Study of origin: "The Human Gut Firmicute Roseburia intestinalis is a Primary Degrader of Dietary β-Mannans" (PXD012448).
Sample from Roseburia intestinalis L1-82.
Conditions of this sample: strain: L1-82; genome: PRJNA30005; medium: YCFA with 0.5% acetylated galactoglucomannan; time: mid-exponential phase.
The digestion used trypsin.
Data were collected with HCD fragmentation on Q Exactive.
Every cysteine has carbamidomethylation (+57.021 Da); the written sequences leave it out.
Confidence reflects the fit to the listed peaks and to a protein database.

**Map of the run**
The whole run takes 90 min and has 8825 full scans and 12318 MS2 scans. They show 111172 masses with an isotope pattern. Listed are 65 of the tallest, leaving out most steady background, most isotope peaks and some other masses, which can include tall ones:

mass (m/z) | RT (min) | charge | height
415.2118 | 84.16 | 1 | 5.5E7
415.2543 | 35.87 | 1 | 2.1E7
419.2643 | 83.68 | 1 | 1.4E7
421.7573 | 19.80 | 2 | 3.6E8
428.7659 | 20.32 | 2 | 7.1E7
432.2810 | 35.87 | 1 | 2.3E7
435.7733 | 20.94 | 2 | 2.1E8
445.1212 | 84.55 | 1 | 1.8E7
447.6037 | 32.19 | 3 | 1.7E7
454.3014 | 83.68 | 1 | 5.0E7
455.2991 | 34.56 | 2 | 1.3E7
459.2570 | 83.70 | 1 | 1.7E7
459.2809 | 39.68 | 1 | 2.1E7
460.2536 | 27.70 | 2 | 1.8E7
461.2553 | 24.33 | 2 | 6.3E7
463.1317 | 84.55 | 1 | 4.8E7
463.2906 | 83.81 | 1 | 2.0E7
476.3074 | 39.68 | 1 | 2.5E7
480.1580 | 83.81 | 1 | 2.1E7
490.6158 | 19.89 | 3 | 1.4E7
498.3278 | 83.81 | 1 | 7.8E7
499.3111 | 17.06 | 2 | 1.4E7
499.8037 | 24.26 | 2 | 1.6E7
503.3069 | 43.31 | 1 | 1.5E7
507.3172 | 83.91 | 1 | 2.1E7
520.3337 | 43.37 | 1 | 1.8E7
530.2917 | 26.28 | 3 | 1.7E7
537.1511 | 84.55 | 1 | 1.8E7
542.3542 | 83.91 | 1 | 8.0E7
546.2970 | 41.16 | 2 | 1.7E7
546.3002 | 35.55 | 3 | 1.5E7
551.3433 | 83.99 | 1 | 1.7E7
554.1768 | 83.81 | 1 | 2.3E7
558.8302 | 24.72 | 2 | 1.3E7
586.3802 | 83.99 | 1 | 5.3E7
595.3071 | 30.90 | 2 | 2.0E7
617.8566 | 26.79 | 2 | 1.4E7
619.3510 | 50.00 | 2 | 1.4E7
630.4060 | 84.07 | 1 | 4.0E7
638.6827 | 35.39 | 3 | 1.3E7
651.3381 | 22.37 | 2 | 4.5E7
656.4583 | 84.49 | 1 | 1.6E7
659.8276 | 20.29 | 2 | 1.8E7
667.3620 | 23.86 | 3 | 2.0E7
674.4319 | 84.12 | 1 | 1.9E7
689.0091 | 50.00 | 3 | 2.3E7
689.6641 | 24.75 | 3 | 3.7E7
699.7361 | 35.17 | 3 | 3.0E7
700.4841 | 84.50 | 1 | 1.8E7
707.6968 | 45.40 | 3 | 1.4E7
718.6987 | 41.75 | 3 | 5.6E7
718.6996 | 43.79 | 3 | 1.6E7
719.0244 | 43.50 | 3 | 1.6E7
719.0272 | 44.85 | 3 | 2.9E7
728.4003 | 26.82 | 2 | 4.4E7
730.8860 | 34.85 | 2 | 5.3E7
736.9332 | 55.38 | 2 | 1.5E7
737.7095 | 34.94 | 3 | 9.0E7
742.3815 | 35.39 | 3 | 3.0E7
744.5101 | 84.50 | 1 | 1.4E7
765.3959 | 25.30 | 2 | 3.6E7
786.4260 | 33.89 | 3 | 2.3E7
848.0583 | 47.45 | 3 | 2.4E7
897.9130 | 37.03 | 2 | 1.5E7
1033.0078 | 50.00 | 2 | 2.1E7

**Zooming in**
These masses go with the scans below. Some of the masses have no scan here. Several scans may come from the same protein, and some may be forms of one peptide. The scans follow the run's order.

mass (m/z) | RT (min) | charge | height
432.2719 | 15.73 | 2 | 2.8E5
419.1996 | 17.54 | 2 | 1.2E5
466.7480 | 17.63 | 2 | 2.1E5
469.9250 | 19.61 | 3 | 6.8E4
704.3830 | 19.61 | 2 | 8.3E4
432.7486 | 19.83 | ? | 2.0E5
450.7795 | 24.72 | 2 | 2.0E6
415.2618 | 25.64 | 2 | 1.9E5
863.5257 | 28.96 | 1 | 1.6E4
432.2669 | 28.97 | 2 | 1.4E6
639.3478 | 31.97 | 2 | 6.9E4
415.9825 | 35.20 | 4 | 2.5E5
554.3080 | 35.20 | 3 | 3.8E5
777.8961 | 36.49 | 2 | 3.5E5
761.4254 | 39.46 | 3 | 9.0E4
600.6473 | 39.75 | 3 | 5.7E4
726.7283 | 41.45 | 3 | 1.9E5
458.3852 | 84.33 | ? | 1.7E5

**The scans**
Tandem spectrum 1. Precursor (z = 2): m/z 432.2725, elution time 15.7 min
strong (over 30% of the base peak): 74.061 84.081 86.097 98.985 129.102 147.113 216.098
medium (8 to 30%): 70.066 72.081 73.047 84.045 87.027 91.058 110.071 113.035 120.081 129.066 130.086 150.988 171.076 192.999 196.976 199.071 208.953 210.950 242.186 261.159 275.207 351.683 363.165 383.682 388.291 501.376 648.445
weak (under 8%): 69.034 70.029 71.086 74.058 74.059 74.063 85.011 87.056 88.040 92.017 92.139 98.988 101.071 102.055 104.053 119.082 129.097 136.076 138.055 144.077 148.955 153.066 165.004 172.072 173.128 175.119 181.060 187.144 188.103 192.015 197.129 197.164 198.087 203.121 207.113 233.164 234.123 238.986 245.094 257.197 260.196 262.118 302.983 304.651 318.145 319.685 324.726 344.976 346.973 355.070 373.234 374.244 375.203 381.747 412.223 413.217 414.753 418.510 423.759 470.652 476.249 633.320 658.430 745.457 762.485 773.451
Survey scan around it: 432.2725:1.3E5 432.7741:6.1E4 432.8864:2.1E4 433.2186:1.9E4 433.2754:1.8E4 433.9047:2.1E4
Annotated peaks: 147.113 -> y1 +K, 275.207 -> y2 +K, 388.291 -> y3 +L, 501.376 -> y4 +I, 648.445 -> y5 +F, 324.726 -> y5^2, 762.485 -> y6 +N, 381.747 -> y6^2, 216.098 -> b2 +TN, 363.165 -> b3 +F, 476.249 -> b4 +I, 129.102 -> y1-H2O, 130.086 -> y1-NH3, 257.197 -> y2-H2O, 745.457 -> y6-NH3, 373.234 -> y6-NH3^2, 198.087 -> b2-H2O, 199.071 -> b2-NH3, 74.061 -> a1, 188.103 -> a2, 423.759 -> precursor-NH3^2, 233.164 -> int(FI-CO), 234.123 -> int(NF-CO), 242.186 -> int(LK), 261.159 -> int(FI), 262.118 -> int(NF), 374.244 -> int(FIL), 375.203 -> int(NFI), 84.081 -> imm K-NH3, 86.097 -> imm L/I, 87.056 -> imm N, 120.081 -> imm F
Call: TNFILKK - very high, 99%
Protein: Transcriptional regulator, AsnC family (ROSINTL182_06224, C7G8J8)

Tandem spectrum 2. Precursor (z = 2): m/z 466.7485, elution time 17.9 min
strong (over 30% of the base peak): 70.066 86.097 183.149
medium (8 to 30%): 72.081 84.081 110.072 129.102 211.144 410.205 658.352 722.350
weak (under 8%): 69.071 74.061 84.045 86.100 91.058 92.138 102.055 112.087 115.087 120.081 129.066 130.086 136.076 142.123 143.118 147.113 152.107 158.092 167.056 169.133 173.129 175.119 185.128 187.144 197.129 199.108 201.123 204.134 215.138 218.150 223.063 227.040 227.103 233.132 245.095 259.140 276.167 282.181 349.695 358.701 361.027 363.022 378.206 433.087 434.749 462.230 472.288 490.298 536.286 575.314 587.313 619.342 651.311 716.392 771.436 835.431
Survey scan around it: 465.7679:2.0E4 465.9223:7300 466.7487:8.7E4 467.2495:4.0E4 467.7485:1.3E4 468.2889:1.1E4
Annotated peaks: 175.119 -> y1 +R, 276.167 -> y2 +T, 462.230 -> y4 +GE, 575.314 -> y5 +I, 722.350 -> y6 +M[+15.9949], 410.205 -> y7^2 +P, 211.144 -> b2 +IP, 158.092 -> y1-NH3, 259.140 -> y2-NH3, 658.352 -> y6-CH4SO, 378.206 -> y7-CH4SO^2, 183.149 -> a2, 434.749 -> precursor-CH4SO^2, 245.095 -> int(PM[+15.9949]), 70.066 -> imm P, 74.061 -> imm T, 84.045 -> imm E-H2O, 86.097 -> imm L/I, 102.055 -> imm E, 112.087 -> imm R-NH3
Call: IPM[+15.9949]IGETR - high, 95%
Protein: Putative tRNA (cytidine(34)-2'-O)-methyltransferase (ROSINTL182_06226, C7G8K0)

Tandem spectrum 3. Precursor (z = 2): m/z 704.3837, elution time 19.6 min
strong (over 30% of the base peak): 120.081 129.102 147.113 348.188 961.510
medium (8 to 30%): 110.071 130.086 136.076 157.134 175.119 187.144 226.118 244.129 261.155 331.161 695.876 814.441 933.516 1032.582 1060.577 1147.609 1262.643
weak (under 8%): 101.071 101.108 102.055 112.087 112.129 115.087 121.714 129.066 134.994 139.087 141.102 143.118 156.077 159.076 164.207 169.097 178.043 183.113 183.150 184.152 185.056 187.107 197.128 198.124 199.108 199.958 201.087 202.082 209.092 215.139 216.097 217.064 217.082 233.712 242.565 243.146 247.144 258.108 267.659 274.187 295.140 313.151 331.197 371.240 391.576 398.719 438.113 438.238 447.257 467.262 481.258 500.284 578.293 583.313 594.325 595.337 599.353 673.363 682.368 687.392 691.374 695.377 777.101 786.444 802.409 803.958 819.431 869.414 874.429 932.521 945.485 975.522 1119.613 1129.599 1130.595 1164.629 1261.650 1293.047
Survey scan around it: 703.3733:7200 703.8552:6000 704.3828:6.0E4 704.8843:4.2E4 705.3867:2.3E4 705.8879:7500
Annotated peaks: 147.113 -> y1 +K, 261.155 -> y2 +N, 348.188 -> y3 +S, 447.257 -> y4 +V, 594.325 -> y5 +F, 215.139 -> b2 +TL, 371.240 -> b3 +R, 500.284 -> b4 +E, 599.353 -> b5 +V, 814.441 -> b7 +SQ, 961.510 -> b8 +F, 481.258 -> b8^2, 1060.577 -> b9 +V, 1147.609 -> b10 +S, 1261.650 -> b11 +N, 129.102 -> y1-H2O, 130.086 -> y1-NH3, 243.146 -> y2-H2O, 244.129 -> y2-NH3, 331.161 -> y3-NH3, 197.128 -> b2-H2O, 398.719 -> b7-H2O^2, 1129.599 -> b10-H2O, 187.144 -> a2, 786.444 -> a7, 933.516 -> a8, 1032.582 -> a9, 1119.613 -> a10, 695.377 -> precursor-H2O^2, 695.876 -> precursor-NH3^2, 169.097 -> int(VS-H2O), 187.107 -> int(VS), 202.082 -> int(SN), 216.097 -> int(SQ), 247.144 -> int(FV), 101.071 -> imm Q, 101.108 -> imm K, 102.055 -> imm E, 112.087 -> imm R-NH3, 120.081 -> imm F, 1130.595 -> b10-H2O isotope
Call: TLREVSQFVSNK - very high, 99%
Protein: Transcriptional regulator, AsnC family (ROSINTL182_06224, C7G8J8)

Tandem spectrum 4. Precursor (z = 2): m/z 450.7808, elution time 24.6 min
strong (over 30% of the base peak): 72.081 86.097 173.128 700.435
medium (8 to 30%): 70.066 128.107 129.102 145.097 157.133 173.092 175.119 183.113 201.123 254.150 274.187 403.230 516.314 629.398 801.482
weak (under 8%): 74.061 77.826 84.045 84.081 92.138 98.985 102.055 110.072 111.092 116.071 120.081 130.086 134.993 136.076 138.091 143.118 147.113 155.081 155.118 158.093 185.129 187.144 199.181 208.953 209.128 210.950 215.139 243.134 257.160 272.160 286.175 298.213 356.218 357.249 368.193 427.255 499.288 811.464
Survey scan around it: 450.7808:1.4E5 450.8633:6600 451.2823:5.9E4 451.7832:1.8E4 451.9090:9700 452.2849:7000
Annotated peaks: 175.119 -> y1 +R, 274.187 -> y2 +V, 403.230 -> y3 +E, 516.314 -> y4 +I, 629.398 -> y5 +L, 700.435 -> y6 +A, 801.482 -> y7 +T, 201.123 -> b2 +VT, 272.160 -> b3 +A, 158.093 -> y1-NH3, 257.160 -> y2-NH3, 499.288 -> y4-NH3, 183.113 -> b2-H2O, 254.150 -> b3-H2O, 173.128 -> a2, 145.097 -> int(TA-CO), 155.081 -> int(TA-H2O), 157.133 -> int(AL-CO), 173.092 -> int(TA), 185.129 -> int(AL), 215.139 -> int(IE-CO), 243.134 -> int(IE), 286.175 -> int(TAL), 298.213 -> int(ALI), 356.218 -> int(LIE), 427.255 -> int(ALIE), 72.081 -> imm V, 74.061 -> imm T, 84.045 -> imm E-H2O, 86.097 -> imm L/I, 102.055 -> imm E
Call: VTALIEVR - very high, 99%
Protein: Transcriptional regulator, AsnC family (ROSINTL182_06224, C7G8J8)

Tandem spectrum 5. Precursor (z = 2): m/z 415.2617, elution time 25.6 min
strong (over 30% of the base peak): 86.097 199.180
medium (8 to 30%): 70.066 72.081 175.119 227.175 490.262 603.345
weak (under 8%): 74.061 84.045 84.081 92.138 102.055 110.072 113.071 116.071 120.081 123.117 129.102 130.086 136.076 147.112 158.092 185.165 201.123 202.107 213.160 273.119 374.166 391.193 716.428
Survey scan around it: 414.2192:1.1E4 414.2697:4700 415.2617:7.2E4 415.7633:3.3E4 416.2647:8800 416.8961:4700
Annotated peaks: 175.119 -> y1 +R, 391.193 -> y3 +TD, 490.262 -> y4 +V, 603.345 -> y5 +L, 716.428 -> y6 +L, 227.175 -> b2 +LL, 158.092 -> y1-NH3, 273.119 -> y2-NH3, 374.166 -> y3-NH3, 199.180 -> a2, 185.165 -> int(LV-CO), 201.123 -> int(VT), 213.160 -> int(LV), 72.081 -> imm V, 74.061 -> imm T, 86.097 -> imm L/I
Call: LLLVTDR - very high, 99%
Protein: Cell division topological specificity factor (minE, C7GCF6)

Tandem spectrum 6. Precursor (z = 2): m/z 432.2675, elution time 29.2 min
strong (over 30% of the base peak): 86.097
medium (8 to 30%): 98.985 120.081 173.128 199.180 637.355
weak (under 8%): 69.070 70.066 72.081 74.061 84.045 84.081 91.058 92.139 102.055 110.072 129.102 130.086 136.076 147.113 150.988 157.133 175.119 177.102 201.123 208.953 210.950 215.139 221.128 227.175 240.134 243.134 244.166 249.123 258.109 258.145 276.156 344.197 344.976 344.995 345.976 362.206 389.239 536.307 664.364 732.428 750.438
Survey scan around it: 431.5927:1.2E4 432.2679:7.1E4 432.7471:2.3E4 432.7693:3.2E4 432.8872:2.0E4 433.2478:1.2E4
Annotated peaks: 147.113 -> y1 +K, 276.156 -> y2 +E, 389.239 -> y3 +I, 536.307 -> y4 +F, 637.355 -> y5 +T, 750.438 -> y6 +L, 227.175 -> b2 +IL, 129.102 -> y1-H2O, 130.086 -> y1-NH3, 258.145 -> y2-H2O, 732.428 -> y6-H2O, 199.180 -> a2, 215.139 -> int(LT), 221.128 -> int(TF-CO), 243.134 -> int(IE), 249.123 -> int(TF), 344.197 -> int(LTF-H2O), 362.206 -> int(LTF), 74.061 -> imm T, 84.045 -> imm E-H2O, 84.081 -> imm K-NH3, 86.097 -> imm L/I, 102.055 -> imm E, 120.081 -> imm F
Call: ILTFIEK - very high, 99%
Protein: Transcriptional regulator, AsnC family (ROSINTL182_06224, C7G8J8)

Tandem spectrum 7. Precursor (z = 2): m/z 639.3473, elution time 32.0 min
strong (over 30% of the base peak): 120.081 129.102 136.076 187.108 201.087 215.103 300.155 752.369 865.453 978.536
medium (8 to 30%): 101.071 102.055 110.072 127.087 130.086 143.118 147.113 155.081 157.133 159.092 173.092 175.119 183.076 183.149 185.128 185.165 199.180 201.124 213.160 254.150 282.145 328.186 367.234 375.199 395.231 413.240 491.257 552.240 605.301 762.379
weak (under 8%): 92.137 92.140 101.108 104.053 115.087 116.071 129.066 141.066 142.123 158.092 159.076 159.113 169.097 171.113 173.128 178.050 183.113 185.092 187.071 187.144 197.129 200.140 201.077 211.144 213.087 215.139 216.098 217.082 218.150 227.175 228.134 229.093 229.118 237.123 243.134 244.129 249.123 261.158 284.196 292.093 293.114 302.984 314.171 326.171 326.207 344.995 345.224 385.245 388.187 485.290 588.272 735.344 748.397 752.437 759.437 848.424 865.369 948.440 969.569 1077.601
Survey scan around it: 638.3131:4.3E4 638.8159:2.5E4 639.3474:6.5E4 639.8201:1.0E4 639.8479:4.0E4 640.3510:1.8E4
Annotated peaks: 175.119 -> y1 +R, 491.257 -> y4 +TNT, 605.301 -> y5 +N, 752.369 -> y6 +F, 865.453 -> y7 +L, 978.536 -> y8 +I, 1077.601 -> y9 +V, 201.087 -> b2 +EA, 300.155 -> b3 +V, 413.240 -> b4 +I, 158.092 -> y1-NH3, 588.272 -> y5-NH3, 735.344 -> y6-NH3, 848.424 -> y7-NH3, 183.076 -> b2-H2O, 282.145 -> b3-H2O, 395.231 -> b4-H2O, 102.055 -> a1, 173.092 -> a2, 385.245 -> a4, 143.118 -> int(AV-CO), 171.113 -> int(AV), 185.165 -> int(VI-CO), 199.180 -> int(IL-CO), 213.160 -> int(VI), 216.098 -> int(NT), 227.175 -> int(IL), 261.158 -> int(LF), 284.196 -> int(AVI), 120.081 -> imm F
Call: EAVILFNTNTR - very high, 99%
Protein: Peptidase C39-like domain-containing protein (RIL182_02822, C7GGI3)

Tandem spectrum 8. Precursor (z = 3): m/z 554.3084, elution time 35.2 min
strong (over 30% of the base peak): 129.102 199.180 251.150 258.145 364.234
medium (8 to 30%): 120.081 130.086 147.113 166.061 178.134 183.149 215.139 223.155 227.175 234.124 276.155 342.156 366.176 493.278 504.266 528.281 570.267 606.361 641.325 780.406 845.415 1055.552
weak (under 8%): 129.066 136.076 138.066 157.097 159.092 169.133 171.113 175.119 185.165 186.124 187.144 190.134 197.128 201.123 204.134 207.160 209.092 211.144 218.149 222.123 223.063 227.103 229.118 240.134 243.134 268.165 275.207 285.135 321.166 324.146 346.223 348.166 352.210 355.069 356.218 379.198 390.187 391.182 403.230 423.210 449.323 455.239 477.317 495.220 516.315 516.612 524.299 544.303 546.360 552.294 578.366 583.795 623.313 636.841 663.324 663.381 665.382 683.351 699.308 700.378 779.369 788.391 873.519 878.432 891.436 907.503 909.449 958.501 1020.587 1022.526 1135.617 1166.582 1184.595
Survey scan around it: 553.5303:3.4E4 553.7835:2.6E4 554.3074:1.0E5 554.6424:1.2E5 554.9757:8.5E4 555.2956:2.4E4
Annotated peaks: 147.113 -> y1 +K, 276.155 -> y2 +E, 391.182 -> y3 +D, 504.266 -> y4 +L, 641.325 -> y5 +H, 321.166 -> y5^2, 788.391 -> y6 +F, 845.415 -> y7 +G, 423.210 -> y7^2, 958.501 -> y8 +L, 1055.552 -> y9 +P, 528.281 -> y9^2, 1184.595 -> y10 +E, 516.612 -> y13^3 +HLI, 251.150 -> b2 +LH, 364.234 -> b3 +L, 477.317 -> b4 +I, 606.361 -> b5 +E, 352.210 -> b6^2 +P, 873.519 -> b8 +LG, 1020.587 -> b9 +F, 129.102 -> y1-H2O, 130.086 -> y1-NH3, 258.145 -> y2-H2O, 623.313 -> y5-H2O, 1166.582 -> y10-H2O, 583.795 -> y10-H2O^2, 346.223 -> b3-H2O, 223.155 -> a2, 449.323 -> a4, 578.366 -> a5, 183.149 -> int(PL-CO), 199.180 -> int(LI-CO), 201.123 -> int(LD-CO), 209.092 -> int(EP-H2O), 211.144 -> int(PL), 215.139 -> int(IE-CO), 227.103 -> int(EP), 227.175 -> int(LI), 229.118 -> int(LD), 243.134 -> int(IE), 268.165 -> int(PLG), 285.135 -> int(FH), 342.156 -> int(GFH), 356.218 -> int(LIE), 366.176 -> int(HLD), 455.239 -> int(LGFH), 493.278 -> int(HLIE), 495.220 -> int(HLDE), 552.294 -> int(PLGFH), 120.081 -> imm F
Call: LHLIEPLGFHLDEK - very high, 99%
Protein: Putative tRNA (cytidine(34)-2'-O)-methyltransferase (ROSINTL182_06226, C7G8K0)
Likely interfering peptide: LGEHNIDVLEGNEQFINAAK/4 at m/z 553.53, with 171.113 -> b2, 218.149 -> y2, 403.230 -> y4, 516.315 -> y5, 663.381 -> y6, 779.369 -> b7, 878.432 -> b8

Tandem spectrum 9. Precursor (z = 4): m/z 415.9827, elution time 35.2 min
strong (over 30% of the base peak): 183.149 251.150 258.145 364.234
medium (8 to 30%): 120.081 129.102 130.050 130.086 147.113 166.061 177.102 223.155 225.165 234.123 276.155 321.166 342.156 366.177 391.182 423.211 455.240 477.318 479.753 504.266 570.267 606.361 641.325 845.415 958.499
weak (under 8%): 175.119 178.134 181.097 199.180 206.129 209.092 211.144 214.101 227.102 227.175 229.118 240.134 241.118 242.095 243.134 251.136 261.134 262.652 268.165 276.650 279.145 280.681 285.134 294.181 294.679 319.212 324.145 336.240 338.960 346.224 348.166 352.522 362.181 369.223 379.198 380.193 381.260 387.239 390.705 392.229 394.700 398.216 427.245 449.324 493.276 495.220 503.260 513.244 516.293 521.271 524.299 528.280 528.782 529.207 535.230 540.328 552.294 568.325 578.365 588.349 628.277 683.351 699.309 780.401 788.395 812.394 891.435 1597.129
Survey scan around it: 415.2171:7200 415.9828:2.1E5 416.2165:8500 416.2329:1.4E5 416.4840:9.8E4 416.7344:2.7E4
Same neutral mass as scan 8, in a different charge state and at about the same time. Shared peaks include that scan's y4, y5, y5^2, y6, y7, y7^2, y8 and y9^2.
Annotated peaks: 147.113 -> y1 +K, 276.155 -> y2 +E, 391.182 -> y3 +D, 504.266 -> y4 +L, 641.325 -> y5 +H, 321.166 -> y5^2, 788.395 -> y6 +F, 394.700 -> y6^2, 845.415 -> y7 +G, 423.211 -> y7^2, 958.499 -> y8 +L, 479.753 -> y8^2, 528.280 -> y9^2 +P, 352.522 -> y9^3, 251.150 -> b2 +LH, 364.234 -> b3 +L, 477.318 -> b4 +I, 606.361 -> b5 +E, 129.102 -> y1-H2O, 130.086 -> y1-NH3, 258.145 -> y2-H2O, 346.224 -> b3-H2O, 588.349 -> b5-H2O, 294.679 -> b5-H2O^2, 223.155 -> a2, 336.240 -> a3, 449.324 -> a4, 578.365 -> a5, 183.149 -> int(PL-CO), 199.180 -> int(LI-CO), 209.092 -> int(EP-H2O), 211.144 -> int(PL), 227.102 -> int(EP), 227.175 -> int(LI), 229.118 -> int(LD), 243.134 -> int(IE), 268.165 -> int(PLG), 285.134 -> int(FH), 342.156 -> int(GFH), 366.177 -> int(HLD), 398.216 -> int(FHL), 455.240 -> int(LGFH), 493.276 -> int(HLIE), 495.220 -> int(HLDE), 513.244 -> int(FHLD), 552.294 -> int(PLGFH), 120.081 -> imm F, 528.782 -> y9^2 isotope
Call: LHLIEPLGFHLDEK - very high, 99%
Protein: Putative tRNA (cytidine(34)-2'-O)-methyltransferase (ROSINTL182_06226, C7G8K0)

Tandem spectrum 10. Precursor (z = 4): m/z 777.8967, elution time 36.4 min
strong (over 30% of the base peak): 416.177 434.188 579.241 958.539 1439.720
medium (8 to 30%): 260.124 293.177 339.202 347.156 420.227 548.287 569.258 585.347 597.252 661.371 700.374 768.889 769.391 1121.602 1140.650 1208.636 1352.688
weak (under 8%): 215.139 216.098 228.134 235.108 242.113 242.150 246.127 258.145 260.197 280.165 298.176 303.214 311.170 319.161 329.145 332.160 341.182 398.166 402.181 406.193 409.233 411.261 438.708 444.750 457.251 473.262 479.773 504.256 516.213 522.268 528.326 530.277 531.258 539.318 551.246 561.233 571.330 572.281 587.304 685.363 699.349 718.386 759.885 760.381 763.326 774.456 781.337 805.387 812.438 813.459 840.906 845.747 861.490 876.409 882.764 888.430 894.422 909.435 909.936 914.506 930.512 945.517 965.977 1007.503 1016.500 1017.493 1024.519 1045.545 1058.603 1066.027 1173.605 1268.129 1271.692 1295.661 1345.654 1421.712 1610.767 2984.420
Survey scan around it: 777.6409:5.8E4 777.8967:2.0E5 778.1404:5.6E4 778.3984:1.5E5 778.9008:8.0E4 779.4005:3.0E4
Annotated peaks: no ion series assigned
Call: unknown

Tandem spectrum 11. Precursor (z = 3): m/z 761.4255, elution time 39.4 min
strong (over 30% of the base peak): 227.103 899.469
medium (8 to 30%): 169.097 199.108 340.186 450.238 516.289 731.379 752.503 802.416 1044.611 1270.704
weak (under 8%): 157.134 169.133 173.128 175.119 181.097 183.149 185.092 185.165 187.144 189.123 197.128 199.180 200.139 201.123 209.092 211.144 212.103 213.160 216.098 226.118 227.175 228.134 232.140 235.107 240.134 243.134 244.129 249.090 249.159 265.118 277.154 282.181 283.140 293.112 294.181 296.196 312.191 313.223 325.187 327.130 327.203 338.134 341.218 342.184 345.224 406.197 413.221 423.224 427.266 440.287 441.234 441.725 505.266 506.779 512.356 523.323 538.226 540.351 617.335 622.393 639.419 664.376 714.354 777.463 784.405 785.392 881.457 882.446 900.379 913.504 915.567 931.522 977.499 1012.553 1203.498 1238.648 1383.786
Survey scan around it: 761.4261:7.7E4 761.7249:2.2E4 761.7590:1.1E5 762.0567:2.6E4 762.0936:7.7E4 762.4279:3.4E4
Annotated peaks: 175.119 -> y1 +R, 232.140 -> y2 +G, 345.224 -> y3 +I, 516.289 -> y5 +GN, 617.335 -> y6 +T, 731.379 -> y7 +N, 802.416 -> y8 +A, 899.469 -> y9 +P, 450.238 -> y9^2, 1012.553 -> y10 +I, 506.779 -> y10^2, 1238.648 -> y12 +PE, 200.139 -> b2 +AK, 313.223 -> b3 +L, 427.266 -> b4 +N, 540.351 -> b5 +I, 639.419 -> b6 +V, 752.503 -> b7 +L, 915.567 -> b8 +Y, 1044.611 -> b9 +E, 1270.704 -> b11 +PE, 1383.786 -> b12 +I, 714.354 -> y7-NH3, 784.405 -> y8-H2O, 785.392 -> y8-NH3, 881.457 -> y9-H2O, 882.446 -> y9-NH3, 441.234 -> y9-H2O^2, 441.725 -> y9-NH3^2, 296.196 -> b3-NH3, 523.323 -> b5-NH3, 622.393 -> b6-NH3, 512.356 -> a5, 169.097 -> int(PA), 183.149 -> int(IP-CO), 185.165 -> int(IV-CO), 199.108 -> int(EP-CO), 209.092 -> int(EP-H2O), 211.144 -> int(IP), 213.160 -> int(IV), 216.098 -> int(NT), 227.103 -> int(EP), 228.134 -> int(LN), 243.134 -> int(EI), 249.159 -> int(LY-CO), 265.118 -> int(YE-CO), 277.154 -> int(LY), 282.181 -> int(IPA), 283.140 -> int(PAN), 293.112 -> int(YE), 327.203 -> int(NIV), 340.186 -> int(PEI), 341.218 -> int(LNI), 406.197 -> int(LYE), 440.287 -> int(LNIV), 505.266 -> int(VLYE)
Call: AKLNIVLYEPEIPANTGNIGR - very high, 99%
Protein: Putative tRNA (cytidine(34)-2'-O)-methyltransferase (ROSINTL182_06226, C7G8K0)

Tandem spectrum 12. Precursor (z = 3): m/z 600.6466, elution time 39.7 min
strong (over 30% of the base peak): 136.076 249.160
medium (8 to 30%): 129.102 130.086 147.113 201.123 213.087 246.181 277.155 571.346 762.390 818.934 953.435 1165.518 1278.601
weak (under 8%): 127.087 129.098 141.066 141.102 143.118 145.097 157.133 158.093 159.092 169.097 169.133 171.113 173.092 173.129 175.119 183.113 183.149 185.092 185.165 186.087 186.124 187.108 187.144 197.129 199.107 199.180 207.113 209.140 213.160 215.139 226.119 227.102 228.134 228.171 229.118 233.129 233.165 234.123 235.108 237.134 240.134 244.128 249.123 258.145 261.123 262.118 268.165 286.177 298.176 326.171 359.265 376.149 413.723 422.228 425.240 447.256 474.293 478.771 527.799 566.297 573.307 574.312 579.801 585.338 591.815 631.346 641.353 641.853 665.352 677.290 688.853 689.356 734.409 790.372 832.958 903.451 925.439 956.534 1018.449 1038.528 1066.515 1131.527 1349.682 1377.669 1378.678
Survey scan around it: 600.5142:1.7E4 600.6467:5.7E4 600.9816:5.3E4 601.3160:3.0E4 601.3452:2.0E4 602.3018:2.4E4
Annotated peaks: 147.113 -> y1 +K, 246.181 -> y2 +V, 359.265 -> y3 +I, 474.293 -> y4 +D, 571.346 -> y5 +P, 286.177 -> y5^2, 734.409 -> y6 +Y, 631.346 -> y10^2, 688.853 -> y11^2 +D, 762.390 -> y12^2 +F, 818.934 -> y13^2 +L, 277.155 -> b2 +YL, 953.435 -> b7, 1066.515 -> b8 +I, 129.102 -> y1-H2O, 130.086 -> y1-NH3, 228.171 -> y2-H2O, 249.160 -> a2, 925.439 -> a7, 1038.528 -> a8, 185.092 -> int(PD-CO), 185.165 -> int(IV-CO), 201.123 -> int(DI-CO), 213.087 -> int(PD), 213.160 -> int(IV), 229.118 -> int(DI), 233.129 -> int(YP-CO), 261.123 -> int(YP), 326.171 -> int(PDI), 376.149 -> int(YPD), 425.240 -> int(PDIV), 136.076 -> imm Y, 689.356 -> y11^2 isotope
Call: YLFDREEIYPDIVK - very high, 99%
Protein: Peptidase C39-like domain-containing protein (RIL182_02822, C7GGI3)

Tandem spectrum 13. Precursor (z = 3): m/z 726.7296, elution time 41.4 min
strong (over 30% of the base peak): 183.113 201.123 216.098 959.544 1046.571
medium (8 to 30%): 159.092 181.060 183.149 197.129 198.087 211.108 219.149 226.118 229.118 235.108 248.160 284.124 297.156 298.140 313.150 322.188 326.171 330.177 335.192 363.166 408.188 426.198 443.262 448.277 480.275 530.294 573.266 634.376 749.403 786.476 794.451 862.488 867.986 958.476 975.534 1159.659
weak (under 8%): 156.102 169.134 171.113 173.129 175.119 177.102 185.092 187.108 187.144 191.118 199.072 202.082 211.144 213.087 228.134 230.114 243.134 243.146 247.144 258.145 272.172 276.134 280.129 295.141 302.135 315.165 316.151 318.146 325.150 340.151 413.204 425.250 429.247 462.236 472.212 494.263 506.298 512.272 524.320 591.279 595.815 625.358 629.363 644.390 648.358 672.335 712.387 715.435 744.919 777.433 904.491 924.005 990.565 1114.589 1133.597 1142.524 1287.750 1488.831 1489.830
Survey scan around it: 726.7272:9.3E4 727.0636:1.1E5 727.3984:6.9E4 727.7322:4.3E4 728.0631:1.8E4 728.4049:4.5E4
Annotated peaks: 248.160 -> y2 +TK, 335.192 -> y3 +S, 448.277 -> y4 +L, 634.376 -> y6 +SV, 749.403 -> y7 +D, 862.488 -> y8 +L, 959.544 -> y9 +P, 480.275 -> y9^2, 1046.571 -> y10 +S, 1159.659 -> y11 +L, 1287.750 -> y12 +K, 1488.831 -> y14 +SN, 744.919 -> y14^2, 794.451 -> y15^2 +V, 867.986 -> y16^2 +F, 975.534 -> y18^2 +SQ, 229.118 -> b2 +EV, 316.151 -> b3 +S, 591.279 -> b5 +QF, 159.092 -> y3-H2O^2, 211.108 -> b2-H2O, 298.140 -> b3-H2O, 426.198 -> b4-H2O, 573.266 -> b5-H2O, 672.335 -> b6-H2O, 1114.589 -> b10-H2O, 201.123 -> a2, 183.149 -> int(PL-CO), 185.092 -> int(SP), 187.108 -> int(VS), 198.087 -> int(SQ-H2O), 202.082 -> int(SN), 211.144 -> int(PL), 216.098 -> int(SQ), 219.149 -> int(FV-CO), 243.146 -> int(NK), 247.144 -> int(FV), 276.134 -> int(QF), 284.124 -> int(DSV-H2O), 297.156 -> int(VSQ-H2O), 302.135 -> int(DSV), 315.165 -> int(VSQ), 326.171 -> int(PLD), 330.177 -> int(SNK), 363.166 -> int(SQF), 413.204 -> int(SPLD), 429.247 -> int(VSNK), 443.262 -> int(SNKL), 462.236 -> int(VSQF), 512.272 -> int(PLDSV), 625.358 -> int(PLDSVL)
Call: EVSQFVSNKLSPLDSVLSTK - very high, 99%
Protein: Transcriptional regulator, AsnC family (ROSINTL182_06224, C7G8J8)

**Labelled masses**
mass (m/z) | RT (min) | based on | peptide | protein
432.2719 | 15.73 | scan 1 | TNFILKK | Transcriptional regulator, AsnC family (C7G8J8)
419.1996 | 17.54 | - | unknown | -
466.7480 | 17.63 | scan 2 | IPM[+15.9949]IGETR | Putative tRNA (cytidine(34)-2'-O)-methyltransferase (C7G8K0)
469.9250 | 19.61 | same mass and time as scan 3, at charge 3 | TLREVSQFVSNK | Transcriptional regulator, AsnC family (C7G8J8)
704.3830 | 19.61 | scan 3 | TLREVSQFVSNK | Transcriptional regulator, AsnC family (C7G8J8)
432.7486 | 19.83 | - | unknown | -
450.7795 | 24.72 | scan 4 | VTALIEVR | Transcriptional regulator, AsnC family (C7G8J8)
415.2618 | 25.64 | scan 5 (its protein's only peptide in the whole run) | LLLVTDR | minE (rests on one peptide)
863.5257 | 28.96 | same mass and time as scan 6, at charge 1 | ILTFIEK | Transcriptional regulator, AsnC family (C7G8J8)
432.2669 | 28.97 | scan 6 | ILTFIEK | Transcriptional regulator, AsnC family (C7G8J8)
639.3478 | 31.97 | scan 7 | EAVILFNTNTR | Peptidase C39-like domain-containing protein (C7GGI3)
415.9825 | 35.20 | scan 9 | LHLIEPLGFHLDEK | Putative tRNA (cytidine(34)-2'-O)-methyltransferase (C7G8K0)
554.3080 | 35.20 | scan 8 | LHLIEPLGFHLDEK | Putative tRNA (cytidine(34)-2'-O)-methyltransferase (C7G8K0)
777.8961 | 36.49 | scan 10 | unknown | -
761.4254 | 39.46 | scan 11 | AKLNIVLYEPEIPANTGNIGR | Putative tRNA (cytidine(34)-2'-O)-methyltransferase (C7G8K0)
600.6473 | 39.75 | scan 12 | YLFDREEIYPDIVK | Peptidase C39-like domain-containing protein (C7GGI3)
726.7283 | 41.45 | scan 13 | EVSQFVSNKLSPLDSVLSTK | Transcriptional regulator, AsnC family (C7G8J8)
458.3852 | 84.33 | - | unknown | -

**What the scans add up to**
- Scans 1, 3, 4, 6 and 13: 5 peptides of Transcriptional regulator, AsnC family (ROSINTL182_06224, C7G8J8). These scans cover residues 11-17, 67-74 and 116-145 of its 164 residues.
- Scans 2, 8, 9 and 11: 3 peptides of Putative tRNA (cytidine(34)-2'-O)-methyltransferase (ROSINTL182_06226, C7G8K0). These scans cover residues 6-26, 35-48 and 127-134 of its 171 residues.
- Scans 7 and 12: 2 peptides of Peptidase C39-like domain-containing protein (RIL182_02822, C7GGI3). These scans cover residues 25-38 and 192-202 of its 213 residues.